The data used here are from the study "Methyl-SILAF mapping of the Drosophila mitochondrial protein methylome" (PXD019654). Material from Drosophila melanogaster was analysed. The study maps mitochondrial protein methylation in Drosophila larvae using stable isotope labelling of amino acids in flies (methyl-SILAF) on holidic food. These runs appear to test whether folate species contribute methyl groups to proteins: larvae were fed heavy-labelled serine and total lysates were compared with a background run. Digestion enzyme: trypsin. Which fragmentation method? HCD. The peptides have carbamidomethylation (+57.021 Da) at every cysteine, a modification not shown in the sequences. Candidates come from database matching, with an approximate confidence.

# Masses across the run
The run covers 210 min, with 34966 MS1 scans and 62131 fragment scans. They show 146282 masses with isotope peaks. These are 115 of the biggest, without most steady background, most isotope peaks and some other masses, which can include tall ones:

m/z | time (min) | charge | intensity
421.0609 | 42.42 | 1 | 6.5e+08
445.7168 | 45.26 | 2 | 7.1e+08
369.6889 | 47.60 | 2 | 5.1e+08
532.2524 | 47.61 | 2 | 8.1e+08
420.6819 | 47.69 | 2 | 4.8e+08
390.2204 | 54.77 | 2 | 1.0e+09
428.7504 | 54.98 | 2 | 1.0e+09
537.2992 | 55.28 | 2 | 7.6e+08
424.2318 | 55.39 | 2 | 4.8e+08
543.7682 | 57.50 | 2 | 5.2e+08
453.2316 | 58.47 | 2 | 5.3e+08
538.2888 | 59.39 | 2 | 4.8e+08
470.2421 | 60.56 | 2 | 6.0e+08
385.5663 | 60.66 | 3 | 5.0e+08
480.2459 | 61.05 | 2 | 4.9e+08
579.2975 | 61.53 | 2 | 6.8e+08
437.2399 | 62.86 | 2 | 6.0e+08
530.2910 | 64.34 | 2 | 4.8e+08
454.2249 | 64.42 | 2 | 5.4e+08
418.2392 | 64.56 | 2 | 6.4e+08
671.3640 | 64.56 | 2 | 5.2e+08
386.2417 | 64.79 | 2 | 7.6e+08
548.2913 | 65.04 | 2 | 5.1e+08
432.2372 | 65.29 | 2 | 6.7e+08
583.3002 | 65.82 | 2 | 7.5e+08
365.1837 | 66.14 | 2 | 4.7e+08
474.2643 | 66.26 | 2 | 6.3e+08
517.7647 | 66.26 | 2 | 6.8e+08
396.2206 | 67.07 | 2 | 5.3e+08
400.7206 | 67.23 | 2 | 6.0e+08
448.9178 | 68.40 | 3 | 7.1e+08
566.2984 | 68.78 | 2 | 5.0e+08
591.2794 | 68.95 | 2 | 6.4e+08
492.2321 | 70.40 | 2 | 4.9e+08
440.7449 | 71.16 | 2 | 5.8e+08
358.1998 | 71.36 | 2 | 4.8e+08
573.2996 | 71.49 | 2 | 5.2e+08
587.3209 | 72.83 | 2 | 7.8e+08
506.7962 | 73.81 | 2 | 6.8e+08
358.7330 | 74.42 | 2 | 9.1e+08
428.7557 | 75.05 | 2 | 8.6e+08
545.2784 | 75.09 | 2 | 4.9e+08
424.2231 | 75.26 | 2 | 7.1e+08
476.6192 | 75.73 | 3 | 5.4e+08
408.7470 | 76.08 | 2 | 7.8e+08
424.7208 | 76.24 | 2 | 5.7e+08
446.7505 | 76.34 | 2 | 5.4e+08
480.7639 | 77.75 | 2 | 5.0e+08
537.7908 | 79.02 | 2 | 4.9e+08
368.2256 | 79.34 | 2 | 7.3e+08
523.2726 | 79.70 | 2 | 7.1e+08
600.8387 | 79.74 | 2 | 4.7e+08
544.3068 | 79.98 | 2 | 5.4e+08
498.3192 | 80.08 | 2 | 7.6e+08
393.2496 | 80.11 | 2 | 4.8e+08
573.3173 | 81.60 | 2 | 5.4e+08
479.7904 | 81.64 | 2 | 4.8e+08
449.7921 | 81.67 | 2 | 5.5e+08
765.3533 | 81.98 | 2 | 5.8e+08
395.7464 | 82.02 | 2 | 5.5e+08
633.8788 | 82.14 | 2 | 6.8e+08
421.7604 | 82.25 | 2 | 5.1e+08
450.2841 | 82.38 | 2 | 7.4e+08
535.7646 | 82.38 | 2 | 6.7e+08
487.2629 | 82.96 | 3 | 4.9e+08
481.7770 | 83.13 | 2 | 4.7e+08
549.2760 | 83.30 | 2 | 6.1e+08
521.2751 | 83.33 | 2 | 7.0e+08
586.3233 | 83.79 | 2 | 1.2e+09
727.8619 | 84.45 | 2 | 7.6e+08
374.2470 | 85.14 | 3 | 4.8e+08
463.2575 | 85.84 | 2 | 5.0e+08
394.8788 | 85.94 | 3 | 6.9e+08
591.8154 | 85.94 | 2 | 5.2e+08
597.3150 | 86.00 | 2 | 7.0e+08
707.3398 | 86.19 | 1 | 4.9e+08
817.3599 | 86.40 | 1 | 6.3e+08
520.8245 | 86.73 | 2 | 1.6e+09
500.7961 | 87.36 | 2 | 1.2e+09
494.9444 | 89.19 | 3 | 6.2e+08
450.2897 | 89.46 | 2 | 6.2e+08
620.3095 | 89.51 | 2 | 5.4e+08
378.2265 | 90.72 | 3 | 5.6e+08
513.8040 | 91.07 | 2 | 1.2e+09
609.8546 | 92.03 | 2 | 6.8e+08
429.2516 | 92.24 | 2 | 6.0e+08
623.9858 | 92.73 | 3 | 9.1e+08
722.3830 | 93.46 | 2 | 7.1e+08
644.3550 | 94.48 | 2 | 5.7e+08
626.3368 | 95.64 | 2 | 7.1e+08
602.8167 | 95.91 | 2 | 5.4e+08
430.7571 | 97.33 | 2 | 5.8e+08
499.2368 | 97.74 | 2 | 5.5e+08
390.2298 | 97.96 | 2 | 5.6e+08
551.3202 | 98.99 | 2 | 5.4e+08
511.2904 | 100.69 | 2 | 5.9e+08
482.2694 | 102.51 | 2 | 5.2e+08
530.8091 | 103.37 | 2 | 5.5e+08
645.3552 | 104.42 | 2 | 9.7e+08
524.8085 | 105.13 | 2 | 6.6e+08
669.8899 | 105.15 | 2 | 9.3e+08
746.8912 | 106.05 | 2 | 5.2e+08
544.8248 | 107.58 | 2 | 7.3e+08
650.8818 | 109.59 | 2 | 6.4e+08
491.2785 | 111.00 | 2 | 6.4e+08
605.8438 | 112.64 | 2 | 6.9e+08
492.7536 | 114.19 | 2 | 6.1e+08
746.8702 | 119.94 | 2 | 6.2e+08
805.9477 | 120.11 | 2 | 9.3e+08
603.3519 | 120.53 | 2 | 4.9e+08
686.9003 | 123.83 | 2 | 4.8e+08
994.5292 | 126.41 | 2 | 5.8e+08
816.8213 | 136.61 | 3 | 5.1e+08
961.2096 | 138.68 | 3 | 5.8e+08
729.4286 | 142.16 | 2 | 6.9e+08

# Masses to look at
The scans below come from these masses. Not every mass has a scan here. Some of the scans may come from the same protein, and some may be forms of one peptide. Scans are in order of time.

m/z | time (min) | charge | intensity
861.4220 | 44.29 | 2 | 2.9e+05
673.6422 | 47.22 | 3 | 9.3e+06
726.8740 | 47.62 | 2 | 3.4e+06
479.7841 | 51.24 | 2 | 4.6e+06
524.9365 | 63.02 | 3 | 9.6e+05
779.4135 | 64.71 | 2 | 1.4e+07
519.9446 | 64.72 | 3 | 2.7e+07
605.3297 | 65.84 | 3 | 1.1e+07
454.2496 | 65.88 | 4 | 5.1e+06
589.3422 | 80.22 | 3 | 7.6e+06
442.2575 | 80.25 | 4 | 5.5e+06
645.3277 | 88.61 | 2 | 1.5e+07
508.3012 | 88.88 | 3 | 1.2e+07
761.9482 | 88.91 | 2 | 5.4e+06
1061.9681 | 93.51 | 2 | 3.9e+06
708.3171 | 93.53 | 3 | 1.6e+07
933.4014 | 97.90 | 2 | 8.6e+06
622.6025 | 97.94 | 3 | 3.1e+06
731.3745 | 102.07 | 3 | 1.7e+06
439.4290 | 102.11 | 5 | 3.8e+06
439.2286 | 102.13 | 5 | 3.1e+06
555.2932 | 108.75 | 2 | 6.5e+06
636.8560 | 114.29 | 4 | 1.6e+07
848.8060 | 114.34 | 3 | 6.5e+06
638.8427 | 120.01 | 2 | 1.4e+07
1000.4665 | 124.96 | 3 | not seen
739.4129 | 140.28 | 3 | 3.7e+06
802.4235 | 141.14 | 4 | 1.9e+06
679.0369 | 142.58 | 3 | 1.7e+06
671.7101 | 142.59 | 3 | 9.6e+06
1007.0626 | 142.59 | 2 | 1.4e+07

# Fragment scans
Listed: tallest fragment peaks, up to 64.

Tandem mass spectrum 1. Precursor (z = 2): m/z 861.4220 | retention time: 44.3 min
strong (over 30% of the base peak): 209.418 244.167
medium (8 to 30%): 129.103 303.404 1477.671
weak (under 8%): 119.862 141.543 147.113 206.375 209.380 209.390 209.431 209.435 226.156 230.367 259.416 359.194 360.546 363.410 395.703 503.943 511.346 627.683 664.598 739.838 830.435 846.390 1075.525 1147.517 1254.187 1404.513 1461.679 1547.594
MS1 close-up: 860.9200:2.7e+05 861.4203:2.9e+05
Putative peptide: KTEESAAESVDSKDPK picked at isotope +1 (good)
From: LP03547p (Srlp, Q9VG69)
Labelled peaks:
m/z 129.103: y1-H2O
m/z 147.113: y1
m/z 226.156: y2-H2O
m/z 244.167: y2
m/z 359.194: b3
m/z 846.390: b8
m/z 1075.525: y10
m/z 1147.517: b11
m/z 1477.671: b14

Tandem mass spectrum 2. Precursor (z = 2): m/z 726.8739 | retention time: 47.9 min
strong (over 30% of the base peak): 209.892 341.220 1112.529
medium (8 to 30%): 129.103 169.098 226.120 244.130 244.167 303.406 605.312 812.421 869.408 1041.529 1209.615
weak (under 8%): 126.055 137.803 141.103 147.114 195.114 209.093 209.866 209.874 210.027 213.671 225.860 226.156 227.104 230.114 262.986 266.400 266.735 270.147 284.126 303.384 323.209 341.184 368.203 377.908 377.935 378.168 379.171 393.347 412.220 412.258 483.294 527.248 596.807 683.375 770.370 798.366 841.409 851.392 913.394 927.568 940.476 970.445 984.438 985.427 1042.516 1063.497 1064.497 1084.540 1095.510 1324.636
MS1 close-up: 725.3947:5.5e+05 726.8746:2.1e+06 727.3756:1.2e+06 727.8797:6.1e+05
Putative peptide: KDPATQEAEAAPPK (firm)
From: LP03547p (Srlp, Q9VG69)
Labelled peaks:
m/z 129.103: y1-H2O
m/z 141.103: PA-CO internal
m/z 147.114: y1
m/z 169.098: PA internal
m/z 195.114: PP internal
m/z 226.120: b2-H2O
m/z 226.156: y2-H2O
m/z 227.104: b2-NH3
m/z 230.114: TQ internal
m/z 244.130: b2
m/z 244.167: y2
m/z 270.147: PAT internal
m/z 284.126: DPA internal
m/z 323.209: y3-H2O
m/z 341.184: b3
m/z 341.220: y3
m/z 412.220: b4
m/z 412.258: y4
m/z 483.294: y5
m/z 527.248: PATQE internal
m/z 605.312: y12++
m/z 683.375: y7
m/z 770.370: b7
m/z 812.421: y8
m/z 841.409: b8
m/z 940.476: y9
m/z 970.445: b9
m/z 1041.529: y10
m/z 1095.510: b11-NH3
m/z 1112.529: b11
m/z 1209.615: y12
m/z 1324.636: y13

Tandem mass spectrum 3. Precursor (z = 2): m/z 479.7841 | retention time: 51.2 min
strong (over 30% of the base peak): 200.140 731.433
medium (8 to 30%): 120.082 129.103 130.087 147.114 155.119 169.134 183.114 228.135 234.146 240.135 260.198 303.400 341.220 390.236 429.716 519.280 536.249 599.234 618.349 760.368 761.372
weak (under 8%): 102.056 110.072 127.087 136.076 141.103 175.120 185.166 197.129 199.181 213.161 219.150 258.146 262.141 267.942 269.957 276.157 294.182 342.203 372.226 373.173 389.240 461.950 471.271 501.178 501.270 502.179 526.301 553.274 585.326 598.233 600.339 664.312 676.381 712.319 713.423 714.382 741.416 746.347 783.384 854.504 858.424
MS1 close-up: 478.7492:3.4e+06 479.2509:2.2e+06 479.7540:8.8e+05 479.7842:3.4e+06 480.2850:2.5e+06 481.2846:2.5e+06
Putative peptide: NILVEKDK (firm)
From: LP03547p (Srlp, Q9VG69)
Labelled peaks:
m/z 102.056: imm. E
m/z 129.103: y1-H2O
m/z 130.087: y1-NH3
m/z 147.114: y1
m/z 185.166: LV-CO internal
m/z 200.140: a2
m/z 213.161: LV internal
m/z 228.135: b2
m/z 240.135: EK-H2O internal
m/z 258.146: EK internal
m/z 262.141: y2
m/z 341.220: b3
m/z 342.203: LVE internal
m/z 372.226: y3-H2O
m/z 373.173: EKD internal
m/z 390.236: y3
m/z 471.271: p-NH3++
m/z 501.270: y4-H2O
m/z 519.280: y4
m/z 600.339: y5-H2O
m/z 618.349: y5
m/z 713.423: y6-H2O
m/z 731.433: y6

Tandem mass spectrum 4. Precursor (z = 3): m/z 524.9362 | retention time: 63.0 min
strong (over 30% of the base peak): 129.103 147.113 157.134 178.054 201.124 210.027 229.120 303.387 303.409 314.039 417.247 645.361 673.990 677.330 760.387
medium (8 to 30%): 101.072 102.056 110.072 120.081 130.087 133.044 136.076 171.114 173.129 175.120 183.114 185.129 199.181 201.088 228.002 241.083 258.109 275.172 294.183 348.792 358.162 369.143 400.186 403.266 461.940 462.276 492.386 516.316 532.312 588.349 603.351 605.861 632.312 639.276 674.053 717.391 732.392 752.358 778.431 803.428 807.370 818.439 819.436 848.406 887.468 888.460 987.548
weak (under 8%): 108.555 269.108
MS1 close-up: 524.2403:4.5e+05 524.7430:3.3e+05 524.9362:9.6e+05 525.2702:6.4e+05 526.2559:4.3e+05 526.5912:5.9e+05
Putative peptide: QEQEAALAEAEKQK (firm)
From: LP03547p (Srlp, Q9VG69)
Labelled peaks:
m/z 101.072: a1
m/z 102.056: imm. E
m/z 129.103: y1-H2O
m/z 130.087: y1-NH3
m/z 147.113: y1
m/z 241.083: b2-NH3
m/z 258.109: b2
m/z 275.172: y2
m/z 369.143: b3-NH3
m/z 403.266: y3
m/z 532.312: y4
m/z 603.351: y5
m/z 639.276: b6-H2O
m/z 732.392: y6
m/z 752.358: b7-H2O
m/z 803.428: y7
m/z 987.548: y9

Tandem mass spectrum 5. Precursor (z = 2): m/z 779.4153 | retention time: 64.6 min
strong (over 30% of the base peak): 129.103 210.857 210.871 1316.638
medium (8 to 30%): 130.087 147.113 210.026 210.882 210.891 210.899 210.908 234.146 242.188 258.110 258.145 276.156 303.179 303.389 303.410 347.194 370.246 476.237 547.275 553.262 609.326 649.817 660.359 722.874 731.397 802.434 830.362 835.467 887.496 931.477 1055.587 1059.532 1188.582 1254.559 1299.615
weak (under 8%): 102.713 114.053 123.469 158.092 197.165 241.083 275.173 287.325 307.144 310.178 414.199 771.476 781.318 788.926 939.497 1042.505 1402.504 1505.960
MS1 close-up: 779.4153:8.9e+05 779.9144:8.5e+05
Putative peptide: LKQEQEAALAEAEK (firm)
From: LP03547p (Srlp, Q9VG69)
Labelled peaks:
m/z 129.103: y1-H2O
m/z 130.087: y1-NH3
m/z 147.113: y1
m/z 242.188: b2
m/z 258.110: QE internal
m/z 258.145: y2-H2O
m/z 276.156: y2
m/z 347.194: y3
m/z 370.246: b3
m/z 476.237: y4
m/z 547.275: y5
m/z 649.817: y12-H2O++
m/z 660.359: y6
m/z 722.874: y13++
m/z 731.397: y7
m/z 802.434: y8
m/z 931.477: y9
m/z 1042.505: y10-NH3
m/z 1059.532: y10
m/z 1188.582: y11
m/z 1299.615: y12-NH3
m/z 1316.638: y12

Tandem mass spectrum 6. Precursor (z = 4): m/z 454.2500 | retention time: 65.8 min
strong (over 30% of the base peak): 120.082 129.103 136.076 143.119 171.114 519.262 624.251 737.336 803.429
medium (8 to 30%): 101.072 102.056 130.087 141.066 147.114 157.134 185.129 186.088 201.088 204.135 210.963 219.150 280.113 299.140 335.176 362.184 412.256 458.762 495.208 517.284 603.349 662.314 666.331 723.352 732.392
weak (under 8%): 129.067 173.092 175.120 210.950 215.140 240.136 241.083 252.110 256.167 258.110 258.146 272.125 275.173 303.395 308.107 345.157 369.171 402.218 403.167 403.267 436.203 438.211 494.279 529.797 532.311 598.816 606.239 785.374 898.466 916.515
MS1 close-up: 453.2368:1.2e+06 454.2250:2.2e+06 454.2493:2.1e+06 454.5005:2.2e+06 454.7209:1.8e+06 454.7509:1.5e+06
Compared with scan 4, the neutral mass is about 241.18 Da heavier. Recurring here: scan 4's y1, y2, y3, y4, y5, y6 and y7.
Putative peptide: LKQEQEAALAEAEKQK (firm)
From: LP03547p (Srlp, Q9VG69)
Labelled peaks:
m/z 101.072: imm. Q
m/z 102.056: imm. E
m/z 129.103: y1-H2O
m/z 130.087: y1-NH3
m/z 147.114: y1
m/z 258.146: y2-NH3
m/z 275.173: y2
m/z 402.218: y7++
m/z 403.267: y3
m/z 458.762: y8++
m/z 494.279: y9++
m/z 529.797: y10++
m/z 532.311: y4
m/z 603.349: y5
m/z 732.392: y6
m/z 803.429: y7
m/z 898.466: b8
m/z 916.515: y8
Likely also present: GGAGFPSGMK, charge 2, m/z 454.72; its peaks: b3 186.088, y3 335.176, y5 519.262, y6 666.331, y7 723.352

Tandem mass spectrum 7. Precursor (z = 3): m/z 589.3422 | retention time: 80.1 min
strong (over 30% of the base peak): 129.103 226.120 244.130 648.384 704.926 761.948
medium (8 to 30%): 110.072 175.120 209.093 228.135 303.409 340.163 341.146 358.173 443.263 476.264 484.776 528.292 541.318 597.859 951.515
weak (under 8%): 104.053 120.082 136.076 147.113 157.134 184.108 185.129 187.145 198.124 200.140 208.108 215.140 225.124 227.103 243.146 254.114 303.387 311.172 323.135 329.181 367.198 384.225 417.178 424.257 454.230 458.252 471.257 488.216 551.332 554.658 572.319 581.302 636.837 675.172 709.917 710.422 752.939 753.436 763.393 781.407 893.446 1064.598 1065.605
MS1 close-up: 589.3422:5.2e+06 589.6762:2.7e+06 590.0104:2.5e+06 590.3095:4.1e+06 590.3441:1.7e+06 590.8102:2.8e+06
Putative peptide: DKNITLIGINRPQQR (firm)
From: LP03547p (Srlp, Q9VG69)
Labelled peaks:
m/z 175.120: y1
m/z 187.145: IT-CO internal
m/z 200.140: NI-CO internal
m/z 215.140: IT internal
m/z 226.120: b2-H2O
m/z 227.103: b2-NH3
m/z 228.135: NI internal
m/z 243.146: KN internal
m/z 244.130: b2
m/z 311.172: NIT-H2O internal
m/z 329.181: NIT internal
m/z 340.163: b3-H2O
m/z 341.146: b3-NH3
m/z 358.173: b3
m/z 443.263: a4
m/z 454.230: b4-NH3
m/z 471.257: b4
m/z 476.264: y8-NH3++
m/z 484.776: y8++
m/z 528.292: y4
m/z 541.318: y9++
m/z 597.859: y10++
m/z 648.384: y11++
m/z 704.926: y12++
m/z 752.939: y13-H2O++
m/z 753.436: y13-NH3++
m/z 761.948: y13++
m/z 781.407: y6-NH3
m/z 951.515: y8-NH3
m/z 1065.605: b10-NH3

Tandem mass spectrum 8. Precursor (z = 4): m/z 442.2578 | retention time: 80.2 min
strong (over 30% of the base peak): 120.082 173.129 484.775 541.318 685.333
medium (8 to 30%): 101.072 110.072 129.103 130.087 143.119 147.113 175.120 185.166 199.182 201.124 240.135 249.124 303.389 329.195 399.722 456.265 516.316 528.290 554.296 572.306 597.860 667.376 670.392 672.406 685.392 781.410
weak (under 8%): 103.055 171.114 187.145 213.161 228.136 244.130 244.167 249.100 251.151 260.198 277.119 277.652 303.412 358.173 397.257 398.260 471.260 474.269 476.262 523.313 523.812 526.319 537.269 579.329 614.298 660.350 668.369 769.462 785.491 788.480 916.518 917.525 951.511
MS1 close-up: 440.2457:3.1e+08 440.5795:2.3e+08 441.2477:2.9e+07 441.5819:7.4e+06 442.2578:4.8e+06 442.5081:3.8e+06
Same neutral mass as scan 7, in a different charge state and at about the same time. Shared peaks include scan 7's b2, b3, b4, y1, y4, y8++, y9++ and y10++.
Putative peptide: DKNITLIGINRPQQR (firm)
From: LP03547p (Srlp, Q9VG69)
Labelled peaks:
m/z 101.072: imm. Q
m/z 175.120: y1
m/z 244.130: b2
m/z 277.652: b5-H2O++
m/z 358.173: b3
m/z 399.722: y6++
m/z 456.265: y7++
m/z 471.260: b4
m/z 476.262: y8-NH3++
m/z 484.775: y8++
m/z 528.290: y4
m/z 541.318: y9++
m/z 554.296: b5-H2O
m/z 572.306: b5
m/z 597.860: y10++
m/z 667.376: b6-H2O
m/z 668.369: b6-NH3
m/z 685.392: b6
m/z 781.410: y6-NH3
m/z 951.511: y8-NH3

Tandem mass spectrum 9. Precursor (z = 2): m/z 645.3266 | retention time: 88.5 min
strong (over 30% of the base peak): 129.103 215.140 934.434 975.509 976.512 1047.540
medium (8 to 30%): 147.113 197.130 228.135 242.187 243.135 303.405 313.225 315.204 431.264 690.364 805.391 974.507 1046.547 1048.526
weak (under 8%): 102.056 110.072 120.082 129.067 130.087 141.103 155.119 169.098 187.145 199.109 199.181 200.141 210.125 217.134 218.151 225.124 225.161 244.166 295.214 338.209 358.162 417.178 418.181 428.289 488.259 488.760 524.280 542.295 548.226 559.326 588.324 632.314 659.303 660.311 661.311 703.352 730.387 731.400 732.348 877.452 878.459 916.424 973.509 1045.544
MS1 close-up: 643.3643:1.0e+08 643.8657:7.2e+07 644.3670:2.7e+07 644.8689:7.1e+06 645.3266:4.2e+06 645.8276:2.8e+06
Putative peptide: EIIEDMQNGIK (firm)
From: LP03547p (Srlp, Q9VG69)
Labelled peaks:
m/z 102.056: a1
m/z 129.103: y1-H2O
m/z 130.087: y1-NH3
m/z 147.113: y1
m/z 215.140: a2
m/z 225.124: b2-H2O
m/z 242.187: y2-H2O
m/z 243.135: b2
m/z 338.209: b3-H2O
m/z 358.162: IED internal
m/z 431.264: y4
m/z 542.295: y5-NH3
m/z 559.326: y5
m/z 690.364: y6
m/z 805.391: y7
m/z 916.424: y8-H2O
m/z 934.434: y8

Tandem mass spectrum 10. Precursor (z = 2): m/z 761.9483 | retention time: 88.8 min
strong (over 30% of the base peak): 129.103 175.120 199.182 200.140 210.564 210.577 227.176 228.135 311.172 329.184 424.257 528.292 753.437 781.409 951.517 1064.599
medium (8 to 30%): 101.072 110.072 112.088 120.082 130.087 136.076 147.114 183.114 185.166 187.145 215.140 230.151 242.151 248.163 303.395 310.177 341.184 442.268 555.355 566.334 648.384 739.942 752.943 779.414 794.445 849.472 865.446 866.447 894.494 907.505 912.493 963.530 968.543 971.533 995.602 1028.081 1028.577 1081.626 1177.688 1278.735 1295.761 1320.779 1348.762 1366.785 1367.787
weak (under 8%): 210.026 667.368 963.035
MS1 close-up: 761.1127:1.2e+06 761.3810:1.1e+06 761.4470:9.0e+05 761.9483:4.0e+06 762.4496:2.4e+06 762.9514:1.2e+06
Against scan 8, the neutral mass is about 243.12 Da lighter. The peaks in common include that scan's y1 and y4. Moved by the same mass: that scan's b4 to 228.135 (b2 here), b5 to 329.184 (b3 here), b6 to 442.268 (b4 here).
Putative peptide: NITLIGINRPQQR (firm)
From: LP03547p (Srlp, Q9VG69)
Labelled peaks:
m/z 101.072: imm. Q
m/z 112.088: imm. R-NH3
m/z 175.120: y1
m/z 187.145: IT-CO internal
m/z 199.182: LI-CO internal
m/z 200.140: a2
m/z 215.140: IT internal
m/z 227.176: LI internal
m/z 228.135: b2
m/z 311.172: b3-H2O
m/z 329.184: b3
m/z 424.257: b4-H2O
m/z 442.268: b4
m/z 528.292: y4
m/z 555.355: b5
m/z 648.384: y11++
m/z 667.368: y5-NH3
m/z 752.943: p-H2O++
m/z 753.437: p-NH3++
m/z 781.409: y6-NH3
m/z 894.494: y7-NH3
m/z 951.517: y8-NH3
m/z 968.543: y8
m/z 995.602: b9
m/z 1064.599: y9-NH3
m/z 1081.626: y9
m/z 1177.688: y10-NH3
m/z 1278.735: y11-NH3
m/z 1295.761: y11

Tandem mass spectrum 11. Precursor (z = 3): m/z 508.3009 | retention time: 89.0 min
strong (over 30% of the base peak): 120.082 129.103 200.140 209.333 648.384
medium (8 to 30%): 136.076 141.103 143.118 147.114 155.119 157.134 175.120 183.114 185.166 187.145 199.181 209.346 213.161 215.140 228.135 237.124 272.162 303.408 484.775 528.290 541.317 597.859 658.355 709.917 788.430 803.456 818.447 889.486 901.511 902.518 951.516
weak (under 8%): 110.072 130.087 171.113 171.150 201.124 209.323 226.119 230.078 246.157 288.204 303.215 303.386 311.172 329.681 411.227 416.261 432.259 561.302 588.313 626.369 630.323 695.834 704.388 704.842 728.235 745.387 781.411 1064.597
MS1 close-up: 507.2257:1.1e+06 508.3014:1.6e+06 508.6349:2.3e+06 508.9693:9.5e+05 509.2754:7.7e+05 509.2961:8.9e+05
The same neutral mass as scan 10, at another charge and at about the same time. Shared peaks include scan 10's b2, y1, y4 and y11++.
Putative peptide: NITLIGINRPQQR (firm)
From: LP03547p (Srlp, Q9VG69)
Labelled peaks:
m/z 175.120: y1
m/z 200.140: a2
m/z 228.135: b2
m/z 311.172: b3-H2O
m/z 484.775: y8++
m/z 528.290: y4
m/z 541.317: y9++
m/z 597.859: y10++
m/z 648.384: y11++
m/z 781.411: y6-NH3
m/z 951.516: y8-NH3
m/z 1064.597: y9-NH3

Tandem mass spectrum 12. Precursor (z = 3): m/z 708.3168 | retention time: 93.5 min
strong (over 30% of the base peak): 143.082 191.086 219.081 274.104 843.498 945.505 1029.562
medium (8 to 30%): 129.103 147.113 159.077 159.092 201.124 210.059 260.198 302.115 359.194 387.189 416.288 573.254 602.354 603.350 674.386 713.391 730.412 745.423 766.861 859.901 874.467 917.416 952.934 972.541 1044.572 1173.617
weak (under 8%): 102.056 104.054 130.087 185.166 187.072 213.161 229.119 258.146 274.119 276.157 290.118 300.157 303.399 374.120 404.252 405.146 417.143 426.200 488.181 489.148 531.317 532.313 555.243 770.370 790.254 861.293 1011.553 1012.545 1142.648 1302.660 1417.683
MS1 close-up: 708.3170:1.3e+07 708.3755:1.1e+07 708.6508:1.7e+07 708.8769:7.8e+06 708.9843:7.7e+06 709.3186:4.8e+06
Putative peptide: SMADWDDEEVAEAAAQKEK (firm)
From: LP03547p (Srlp, Q9VG69)
Labelled peaks:
m/z 102.056: imm. E
m/z 104.054: imm. M
m/z 129.103: y1-H2O
m/z 130.087: y1-NH3
m/z 143.082: AA internal
m/z 147.113: y1
m/z 159.092: imm. W
m/z 187.072: AD internal
m/z 191.086: a2
m/z 201.124: EV-CO internal
m/z 219.081: b2
m/z 229.119: EV internal
m/z 258.146: y2-H2O
m/z 274.119: DW-CO internal
m/z 276.157: y2
m/z 290.118: b3
m/z 300.157: EVA internal
m/z 302.115: DW internal
m/z 374.120: DEE internal
m/z 404.252: y3
m/z 405.146: b4
m/z 417.143: DWD internal
m/z 488.181: ADWD internal
m/z 489.148: DDEE internal
m/z 532.313: y4
m/z 603.350: y5
m/z 674.386: y6
m/z 745.423: y7
m/z 766.861: y14++
m/z 859.901: y15++
m/z 874.467: y8
m/z 917.416: y16++
m/z 945.505: y9
m/z 952.934: y17++
m/z 1044.572: y10
m/z 1173.617: y11
m/z 1302.660: y12
m/z 1417.683: y13
Likely also present: TGDIGEIQADGVLK, charge 2, m/z 708.38; its peaks: b2 159.077, y2 260.198, b3 274.104, b4 387.189, y4 416.288, y5 531.317, b6 573.254, y6 602.354, y7 730.412, y8 843.498, y9 972.541, y10 1029.562, y11 1142.648

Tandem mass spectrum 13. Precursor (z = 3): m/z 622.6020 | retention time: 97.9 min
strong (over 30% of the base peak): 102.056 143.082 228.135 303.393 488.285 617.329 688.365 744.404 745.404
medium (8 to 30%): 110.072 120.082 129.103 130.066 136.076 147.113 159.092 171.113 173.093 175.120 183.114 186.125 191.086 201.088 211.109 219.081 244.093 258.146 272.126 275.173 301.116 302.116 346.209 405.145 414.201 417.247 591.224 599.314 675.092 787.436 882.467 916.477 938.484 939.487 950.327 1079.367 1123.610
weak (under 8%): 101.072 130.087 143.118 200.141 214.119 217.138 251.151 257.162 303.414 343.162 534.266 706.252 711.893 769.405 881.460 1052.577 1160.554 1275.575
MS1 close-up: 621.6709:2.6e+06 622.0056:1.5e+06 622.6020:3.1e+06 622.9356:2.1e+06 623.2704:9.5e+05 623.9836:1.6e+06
Against scan 12, the neutral mass is about 257.14 Da lighter. Recurring here: that scan's b2, b4 and y1. Shifted by that mass: that scan's y4 to 275.173 (y2 here), y5 to 346.209 (y3 here), y6 to 417.247 (y4 here), y7 to 488.285 (y5 here), y8 to 617.329 (y6 here).
Putative peptide: SMADWDDEEVAEAAAQK (firm)
From: LP03547p (Srlp, Q9VG69)
Labelled peaks:
m/z 101.072: imm. Q
m/z 102.056: imm. E
m/z 129.103: y1-H2O
m/z 130.087: y1-NH3
m/z 143.082: AA internal
m/z 143.118: VA-CO internal
m/z 147.113: y1
m/z 159.092: imm. W
m/z 171.113: VA internal
m/z 173.093: AE-CO internal
m/z 191.086: a2
m/z 201.088: AE internal
m/z 214.119: AAA internal
m/z 219.081: b2
m/z 257.162: y2-H2O
m/z 258.146: y2-NH3
m/z 272.126: AEA internal
m/z 275.173: y2
m/z 302.116: DW internal
m/z 343.162: AEAA internal
m/z 346.209: y3
m/z 405.145: b4
m/z 417.247: y4
m/z 488.285: y5
m/z 591.224: b5
m/z 599.314: y6-H2O
m/z 617.329: y6
m/z 688.365: y7
m/z 706.252: b6
m/z 787.436: y8
m/z 916.477: y9
m/z 950.327: b8
m/z 1079.367: b9
m/z 1160.554: y11
m/z 1275.575: y12

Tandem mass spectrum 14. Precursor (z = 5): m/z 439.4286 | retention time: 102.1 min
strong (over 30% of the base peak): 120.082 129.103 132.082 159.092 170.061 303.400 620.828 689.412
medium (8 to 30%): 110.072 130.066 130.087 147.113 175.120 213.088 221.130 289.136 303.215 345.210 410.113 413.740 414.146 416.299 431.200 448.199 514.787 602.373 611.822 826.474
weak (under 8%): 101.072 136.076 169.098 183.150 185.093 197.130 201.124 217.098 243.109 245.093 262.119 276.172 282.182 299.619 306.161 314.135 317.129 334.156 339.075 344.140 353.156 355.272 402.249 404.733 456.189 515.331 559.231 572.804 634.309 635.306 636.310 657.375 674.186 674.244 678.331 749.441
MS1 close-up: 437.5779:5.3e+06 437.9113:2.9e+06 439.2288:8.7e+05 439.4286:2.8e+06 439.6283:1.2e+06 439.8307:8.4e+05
Putative peptide: WFNQTFKPDTTHSWLKR picked at isotope +1 (firm)
From: LP03547p (Srlp, Q9VG69)
Labelled peaks:
m/z 101.072: imm. Q
m/z 110.072: imm. H
m/z 120.082: imm. F
m/z 159.092: imm. W
m/z 175.120: y1
m/z 185.093: PD-CO internal
m/z 213.088: PD internal
m/z 243.109: NQ internal
m/z 262.119: FN internal
m/z 276.172: FK internal
m/z 303.215: y2
m/z 306.161: a2
m/z 314.135: PDT internal
m/z 334.156: b2
m/z 345.210: y5++
m/z 404.733: y6-H2O++
m/z 413.740: y6++
m/z 416.299: y3
m/z 448.199: b3
m/z 514.787: y8++
m/z 559.231: b4-NH3
m/z 611.822: y10-H2O++
m/z 620.828: y10++
m/z 689.412: y5
m/z 826.474: y6

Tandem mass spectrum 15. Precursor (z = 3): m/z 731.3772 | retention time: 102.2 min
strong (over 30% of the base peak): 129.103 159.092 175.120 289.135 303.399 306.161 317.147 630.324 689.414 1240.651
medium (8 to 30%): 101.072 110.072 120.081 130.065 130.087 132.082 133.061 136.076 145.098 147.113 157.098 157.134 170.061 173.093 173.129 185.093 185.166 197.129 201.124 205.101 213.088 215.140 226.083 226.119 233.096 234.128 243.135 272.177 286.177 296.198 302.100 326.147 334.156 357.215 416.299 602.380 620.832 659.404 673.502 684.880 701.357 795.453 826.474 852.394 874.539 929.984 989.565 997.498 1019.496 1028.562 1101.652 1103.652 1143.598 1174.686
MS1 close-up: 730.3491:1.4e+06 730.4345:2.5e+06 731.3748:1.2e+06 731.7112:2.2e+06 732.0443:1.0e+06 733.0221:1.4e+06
Putative peptide: WFNQTFKPDTTHSWLKR (firm)
From: LP03547p (Srlp, Q9VG69)
Labelled peaks:
m/z 101.072: imm. Q
m/z 110.072: imm. H
m/z 120.081: imm. F
m/z 159.092: imm. W
m/z 175.120: y1
m/z 306.161: a2
m/z 326.147: THS internal
m/z 334.156: b2
m/z 416.299: y3
m/z 602.380: y4
m/z 620.832: y10++
m/z 684.880: y11++
m/z 689.414: y5
m/z 826.474: y6
m/z 929.984: y15++
m/z 1028.562: y8
m/z 1143.598: y9
m/z 1240.651: y10

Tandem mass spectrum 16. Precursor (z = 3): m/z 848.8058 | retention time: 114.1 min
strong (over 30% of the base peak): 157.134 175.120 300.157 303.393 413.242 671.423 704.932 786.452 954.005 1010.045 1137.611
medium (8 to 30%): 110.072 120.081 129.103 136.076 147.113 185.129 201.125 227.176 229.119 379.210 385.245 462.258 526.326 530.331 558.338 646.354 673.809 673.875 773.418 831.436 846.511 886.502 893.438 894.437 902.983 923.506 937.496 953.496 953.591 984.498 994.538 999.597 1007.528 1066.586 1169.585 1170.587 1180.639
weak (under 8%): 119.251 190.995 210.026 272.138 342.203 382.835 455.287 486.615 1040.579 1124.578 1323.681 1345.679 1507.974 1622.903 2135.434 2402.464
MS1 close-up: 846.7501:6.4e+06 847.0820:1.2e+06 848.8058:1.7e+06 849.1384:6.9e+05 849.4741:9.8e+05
Putative peptide: ALDLILTGRPVGSQEAHDIGLVNR (firm)
From: LP03547p (Srlp, Q9VG69)
Labelled peaks:
m/z 110.072: imm. H
m/z 157.134: a2
m/z 175.120: y1
m/z 185.129: b2
m/z 201.125: LD-CO internal
m/z 227.176: LI internal
m/z 229.119: LD internal
m/z 272.138: y2-NH3
m/z 300.157: b3
m/z 342.203: LDL internal
m/z 385.245: a4
m/z 413.242: b4
m/z 455.287: LDLI internal
m/z 462.258: y8++
m/z 526.326: b5
m/z 558.338: y5
m/z 671.423: y6
m/z 786.452: y7
m/z 902.983: y17++
m/z 923.506: y8
m/z 937.496: b18++
m/z 953.496: y18++
m/z 954.005: y18++ iso1
m/z 994.538: y9
m/z 1010.045: y19++
m/z 1066.586: y20++
m/z 1180.639: y22++

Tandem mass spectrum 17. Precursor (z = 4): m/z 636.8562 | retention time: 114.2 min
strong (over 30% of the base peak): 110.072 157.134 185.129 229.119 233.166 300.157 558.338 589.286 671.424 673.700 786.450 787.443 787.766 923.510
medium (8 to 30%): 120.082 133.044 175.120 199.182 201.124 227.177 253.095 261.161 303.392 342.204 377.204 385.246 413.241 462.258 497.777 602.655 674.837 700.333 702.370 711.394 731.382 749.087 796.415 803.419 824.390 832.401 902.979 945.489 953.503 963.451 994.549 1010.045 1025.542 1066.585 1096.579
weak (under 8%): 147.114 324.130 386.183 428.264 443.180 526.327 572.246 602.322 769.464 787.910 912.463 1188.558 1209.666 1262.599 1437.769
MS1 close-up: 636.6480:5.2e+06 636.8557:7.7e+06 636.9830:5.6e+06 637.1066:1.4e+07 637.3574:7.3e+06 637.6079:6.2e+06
The same neutral mass as scan 16, in a different charge state and at about the same time. Shared peaks include scan 16's y7, y8, y8++, y9, y17++, y18++, y19++ and y20++.
Putative peptide: ALDLILTGRPVGSQEAHDIGLVNR (firm)
From: LP03547p (Srlp, Q9VG69)
Labelled peaks:
m/z 110.072: imm. H
m/z 157.134: a2
m/z 175.120: y1
m/z 185.129: b2
m/z 199.182: LI-CO internal
m/z 201.124: LD-CO internal
m/z 227.177: LI internal
m/z 229.119: LD internal
m/z 253.095: HD internal
m/z 300.157: b3
m/z 324.130: AHD internal
m/z 342.204: LDL internal
m/z 385.246: a4
m/z 413.241: b4
m/z 428.264: LTGR internal
m/z 462.258: y8++
m/z 497.777: y9++
m/z 526.327: b5
m/z 558.338: y5
m/z 602.322: y17+++
m/z 602.655: y17+++ iso1
m/z 671.424: y6
m/z 673.700: y19+++
m/z 711.394: y20+++
m/z 749.087: y21+++
m/z 786.450: y7
m/z 787.910: y15-NH3++
m/z 796.415: y15++
m/z 902.979: y17++
m/z 923.510: y8
m/z 953.503: y18++
m/z 994.549: y9
m/z 1010.045: y19++
m/z 1066.585: y20++
Likely also present: LFTFHADICTLPDTEK, charge 3, m/z 636.65; its peaks: y1 147.114, b2 261.161, y3 377.204, y5 589.286, y6 702.370, y7 803.419, b7 832.401, b8 945.489, y8 963.451, y11 1262.599

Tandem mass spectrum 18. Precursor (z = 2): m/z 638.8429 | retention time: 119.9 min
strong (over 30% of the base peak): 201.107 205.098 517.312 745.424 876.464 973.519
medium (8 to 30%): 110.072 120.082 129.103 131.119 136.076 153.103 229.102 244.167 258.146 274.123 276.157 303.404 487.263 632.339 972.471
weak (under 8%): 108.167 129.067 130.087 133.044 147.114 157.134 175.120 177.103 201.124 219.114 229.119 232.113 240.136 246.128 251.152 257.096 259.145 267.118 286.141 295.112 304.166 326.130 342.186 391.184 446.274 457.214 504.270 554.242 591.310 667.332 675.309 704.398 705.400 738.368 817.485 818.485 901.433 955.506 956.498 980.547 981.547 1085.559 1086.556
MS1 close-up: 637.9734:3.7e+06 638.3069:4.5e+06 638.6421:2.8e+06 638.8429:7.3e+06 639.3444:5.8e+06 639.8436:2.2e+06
Putative peptide: FGVPMLDAGTIR (firm)
From: LP03547p (Srlp, Q9VG69)
Labelled peaks:
m/z 120.082: imm. F
m/z 129.067: AG internal
m/z 175.120: y1
m/z 177.103: a2
m/z 201.107: PM-CO internal
m/z 201.124: LD-CO internal
m/z 205.098: b2
m/z 229.102: PM internal
m/z 229.119: LD internal
m/z 304.166: b3
m/z 342.186: PML internal
m/z 446.274: y4
m/z 457.214: PMLD internal
m/z 487.263: y9++
m/z 517.312: y5
m/z 632.339: y6
m/z 745.424: y7
m/z 876.464: y8
m/z 955.506: y9-H2O
m/z 956.498: y9-NH3
m/z 973.519: y9
Likely also present: LCVEGMHLAYAYLDEK, charge 3, m/z 637.97; its peaks: y1 147.114, b2 274.123, y2 276.157, y3 391.184, y4 504.270, y5 667.332, y6 738.368, y7 901.433, y8 972.471, y9 1085.559

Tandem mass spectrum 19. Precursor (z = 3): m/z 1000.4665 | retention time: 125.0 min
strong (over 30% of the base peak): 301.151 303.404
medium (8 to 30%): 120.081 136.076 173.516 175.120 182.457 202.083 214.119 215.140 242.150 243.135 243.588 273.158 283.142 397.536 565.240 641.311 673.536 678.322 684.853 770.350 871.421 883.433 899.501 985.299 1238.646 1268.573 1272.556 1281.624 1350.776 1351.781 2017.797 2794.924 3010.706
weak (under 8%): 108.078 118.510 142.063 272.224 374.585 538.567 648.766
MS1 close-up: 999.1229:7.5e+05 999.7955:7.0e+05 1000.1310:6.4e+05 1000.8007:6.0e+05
Putative peptide: NSVYSSTFETSTFHQAVQNEVMFTSR picked at isotope +2 (tentative)
From: LP03547p (Srlp, Q9VG69), if the peptide is right
Labelled peaks:
m/z 120.081: imm. F
m/z 136.076: imm. Y
m/z 175.120: y1
m/z 202.083: b2
m/z 273.158: a3
m/z 283.142: b3-H2O
m/z 301.151: b3
m/z 641.311: y5
m/z 1281.624: y11

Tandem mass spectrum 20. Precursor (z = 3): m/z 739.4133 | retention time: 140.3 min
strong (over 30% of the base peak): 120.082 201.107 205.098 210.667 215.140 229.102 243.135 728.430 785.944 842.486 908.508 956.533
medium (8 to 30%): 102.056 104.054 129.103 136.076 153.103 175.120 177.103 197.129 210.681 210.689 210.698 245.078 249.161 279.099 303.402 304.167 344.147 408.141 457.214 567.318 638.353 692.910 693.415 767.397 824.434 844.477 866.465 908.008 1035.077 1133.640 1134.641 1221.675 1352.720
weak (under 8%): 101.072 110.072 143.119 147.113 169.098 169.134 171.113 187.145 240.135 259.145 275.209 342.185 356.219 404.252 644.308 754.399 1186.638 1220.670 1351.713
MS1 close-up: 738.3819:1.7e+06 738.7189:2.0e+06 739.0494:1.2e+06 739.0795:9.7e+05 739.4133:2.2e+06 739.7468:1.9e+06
Putative peptide: FGVPMLDAGTIRLPAMIGLSR picked at isotope +1 (good)
From: LP03547p (Srlp, Q9VG69)
Labelled peaks:
m/z 104.054: imm. M
m/z 120.082: imm. F
m/z 175.120: y1
m/z 177.103: a2
m/z 205.098: b2
m/z 304.167: b3
m/z 342.185: PML internal
m/z 457.214: PMLD internal
m/z 692.910: y13++
m/z 693.415: y13++ iso1
m/z 728.430: y14++
m/z 785.944: y15++
m/z 842.486: y16++
m/z 844.477: y8
m/z 908.008: y17++
m/z 908.508: y17++ iso1
m/z 956.533: y18++

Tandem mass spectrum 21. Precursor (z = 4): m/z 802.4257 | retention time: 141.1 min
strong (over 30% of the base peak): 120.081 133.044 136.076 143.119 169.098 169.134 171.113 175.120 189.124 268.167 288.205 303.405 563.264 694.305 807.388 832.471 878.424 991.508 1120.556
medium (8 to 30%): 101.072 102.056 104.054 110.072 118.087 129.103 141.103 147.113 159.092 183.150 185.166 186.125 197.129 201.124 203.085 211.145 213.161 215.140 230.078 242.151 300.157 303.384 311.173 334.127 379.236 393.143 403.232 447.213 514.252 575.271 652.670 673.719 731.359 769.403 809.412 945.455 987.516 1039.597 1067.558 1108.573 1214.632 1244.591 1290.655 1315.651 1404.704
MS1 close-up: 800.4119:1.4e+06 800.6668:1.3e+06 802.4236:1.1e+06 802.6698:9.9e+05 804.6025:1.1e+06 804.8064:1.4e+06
Putative peptide: QIKKPVVCGINGYCIANGLELALMCDLR picked at isotope +1 (tentative); alternatively QIKKPVVCGIN[+0.9840]GYCIANGLELALMCDLR (speculative); alternatively QIKKPVVCGINGYCIAN[+0.9840]GLELALMCDLR (speculative)
A deamidated peptide is hard to tell from a heavier isotope of the unmodified one.
From: LP03547p (Srlp, Q9VG69)
Labelled peaks for the first candidate:
m/z 101.072: a1
m/z 102.056: imm. E
m/z 104.054: imm. M
m/z 133.044: imm. C(cam)
m/z 136.076: imm. Y
m/z 175.120: y1
m/z 242.151: b2
m/z 288.205: y2
m/z 300.157: GLE internal
m/z 403.232: y3
m/z 563.264: y4
m/z 694.305: y5
m/z 807.388: y6
m/z 809.412: b14++
m/z 878.424: y7
m/z 991.508: y8
m/z 1120.556: y9
m/z 1290.655: y11
m/z 1404.704: y12

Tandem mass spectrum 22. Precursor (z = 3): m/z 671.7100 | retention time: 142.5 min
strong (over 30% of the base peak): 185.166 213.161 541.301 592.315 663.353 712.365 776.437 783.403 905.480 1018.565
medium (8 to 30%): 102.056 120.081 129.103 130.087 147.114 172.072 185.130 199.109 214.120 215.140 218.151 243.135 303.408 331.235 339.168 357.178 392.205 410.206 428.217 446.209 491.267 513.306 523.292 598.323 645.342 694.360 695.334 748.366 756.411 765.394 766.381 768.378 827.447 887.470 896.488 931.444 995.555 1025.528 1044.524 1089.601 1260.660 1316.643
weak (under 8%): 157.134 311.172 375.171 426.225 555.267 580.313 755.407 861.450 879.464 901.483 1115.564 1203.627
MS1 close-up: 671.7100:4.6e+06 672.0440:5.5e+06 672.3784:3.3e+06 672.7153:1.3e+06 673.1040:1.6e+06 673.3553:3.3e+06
Putative peptide: IVPTGTALGNALELATCLAK (firm)
From: LP03547p (Srlp, Q9VG69)
Labelled peaks:
m/z 102.056: imm. E
m/z 129.103: y1-H2O
m/z 130.087: y1-NH3
m/z 147.114: y1
m/z 157.134: AL-CO internal
m/z 172.072: GN internal
m/z 185.130: AL internal
m/z 185.166: a2
m/z 199.109: PT internal
m/z 213.161: b2
m/z 215.140: LE-CO internal
m/z 218.151: y2
m/z 243.135: LE internal
m/z 331.235: y3
m/z 357.178: PTGT internal
m/z 375.171: TCL internal
m/z 428.217: NALE internal
m/z 446.209: LATC internal
m/z 491.267: y4
m/z 541.301: PTGTAL internal
m/z 592.315: y5
m/z 645.342: y6-H2O
m/z 663.353: y6
m/z 776.437: y7
m/z 887.470: y8-H2O
m/z 905.480: y8
m/z 995.555: b11
m/z 1018.565: y9
m/z 1089.601: y10
m/z 1260.660: y12

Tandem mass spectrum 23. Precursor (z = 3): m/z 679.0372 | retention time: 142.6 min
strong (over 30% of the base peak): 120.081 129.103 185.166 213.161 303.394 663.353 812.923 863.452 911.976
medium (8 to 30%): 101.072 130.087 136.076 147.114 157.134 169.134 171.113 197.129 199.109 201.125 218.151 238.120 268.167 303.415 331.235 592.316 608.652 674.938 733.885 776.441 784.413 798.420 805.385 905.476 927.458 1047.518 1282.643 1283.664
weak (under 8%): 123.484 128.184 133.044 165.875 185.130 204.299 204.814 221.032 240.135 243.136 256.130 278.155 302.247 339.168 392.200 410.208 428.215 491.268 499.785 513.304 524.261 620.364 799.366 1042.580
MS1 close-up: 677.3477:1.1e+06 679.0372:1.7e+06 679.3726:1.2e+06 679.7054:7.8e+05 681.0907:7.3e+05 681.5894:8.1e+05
Compared with scan 22, the neutral mass is about 21.98 Da heavier. Shared peaks include that scan's b2, y1, y2, y3, y4, y5, y6 and y7. Moved by the same mass: scan 22's y8 to 927.458, y12 to 1282.643.
Putative peptide: IVPTGTALGNALELATCLAK plus a sodium ion in place of a proton (+21.982 Da), site not determined (good)
From: LP03547p (Srlp, Q9VG69)
Labelled peaks:
m/z 129.103: y1-H2O
m/z 130.087: y1-NH3
m/z 133.044: imm. C(cam)
m/z 147.114: y1
m/z 157.134: AL-CO internal
m/z 169.134: VP-CO internal
m/z 171.113: LG internal
m/z 185.130: AL internal
m/z 185.166: a2
m/z 197.129: VP internal
m/z 199.109: PT internal
m/z 201.125: y2-NH3
m/z 213.161: b2
m/z 218.151: y2
m/z 238.120: PTG-H2O internal
m/z 256.130: PTG internal
m/z 331.235: y3
m/z 428.215: PTGTA internal
m/z 491.268: y4
m/z 592.316: y5
m/z 663.353: y6
m/z 733.885: y14++
m/z 776.441: y7
m/z 784.413: y15++
m/z 812.923: y16++
m/z 863.452: y17++
m/z 911.976: y18++
m/z 927.458: y8
m/z 1282.643: y12

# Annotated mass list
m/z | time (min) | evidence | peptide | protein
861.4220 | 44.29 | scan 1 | KTEESAAESVDSKDPK picked at isotope +1 | Srlp
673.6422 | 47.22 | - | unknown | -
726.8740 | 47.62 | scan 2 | KDPATQEAEAAPPK | Srlp
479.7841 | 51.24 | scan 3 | NILVEKDK | Srlp
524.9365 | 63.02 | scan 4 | QEQEAALAEAEKQK | Srlp
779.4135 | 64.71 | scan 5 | LKQEQEAALAEAEK | Srlp
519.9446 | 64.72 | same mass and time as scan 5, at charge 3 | LKQEQEAALAEAEK | Srlp
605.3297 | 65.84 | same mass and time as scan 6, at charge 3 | LKQEQEAALAEAEKQK | Srlp
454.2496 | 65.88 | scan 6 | LKQEQEAALAEAEKQK | Srlp
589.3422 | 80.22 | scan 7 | DKNITLIGINRPQQR | Srlp
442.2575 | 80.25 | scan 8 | DKNITLIGINRPQQR | Srlp
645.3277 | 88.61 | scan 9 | EIIEDMQNGIK | Srlp
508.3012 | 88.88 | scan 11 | NITLIGINRPQQR | Srlp
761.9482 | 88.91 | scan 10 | NITLIGINRPQQR | Srlp
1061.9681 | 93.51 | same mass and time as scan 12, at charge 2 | SMADWDDEEVAEAAAQKEK | Srlp
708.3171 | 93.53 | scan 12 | SMADWDDEEVAEAAAQKEK | Srlp
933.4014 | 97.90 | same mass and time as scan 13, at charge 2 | SMADWDDEEVAEAAAQK | Srlp
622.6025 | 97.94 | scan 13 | SMADWDDEEVAEAAAQK | Srlp
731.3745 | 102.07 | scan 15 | WFNQTFKPDTTHSWLKR | Srlp
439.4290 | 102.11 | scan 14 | WFNQTFKPDTTHSWLKR picked at isotope +1 | Srlp
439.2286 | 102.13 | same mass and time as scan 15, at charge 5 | WFNQTFKPDTTHSWLKR | Srlp
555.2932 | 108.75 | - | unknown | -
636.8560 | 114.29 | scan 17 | ALDLILTGRPVGSQEAHDIGLVNR | Srlp
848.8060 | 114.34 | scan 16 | ALDLILTGRPVGSQEAHDIGLVNR | Srlp
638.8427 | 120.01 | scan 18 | FGVPMLDAGTIR | Srlp
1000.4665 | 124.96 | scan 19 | NSVYSSTFETSTFHQAVQNEVMFTSR picked at isotope +2 (uncertain) | Srlp, if the peptide is right
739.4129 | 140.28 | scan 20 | FGVPMLDAGTIRLPAMIGLSR picked at isotope +1 | Srlp
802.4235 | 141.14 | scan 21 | QIKKPVVCGINGYCIANGLELALMCDLR picked at isotope +1 (uncertain) | Srlp
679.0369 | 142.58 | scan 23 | IVPTGTALGNALELATCLAK with a sodium ion in place of a proton (+21.982 Da) (unlocalised) | Srlp
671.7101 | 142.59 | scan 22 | IVPTGTALGNALELATCLAK | Srlp
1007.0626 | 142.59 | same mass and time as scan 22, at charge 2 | IVPTGTALGNALELATCLAK | Srlp

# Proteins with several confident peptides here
- Scans 1, 2, 3, 4, 5, 6, 7, 8, 9, 10, 11, 12, 13, 14, 15, 16, 17, 18, 20, 21, 22 and 23: 17 peptides of LP03547p (Srlp, Q9VG69). These scans cover residues 34-68, 139-166, 181-245, 282-309, 312-346 and 357-372 of its 378 residues. Scan 19 may belong here too.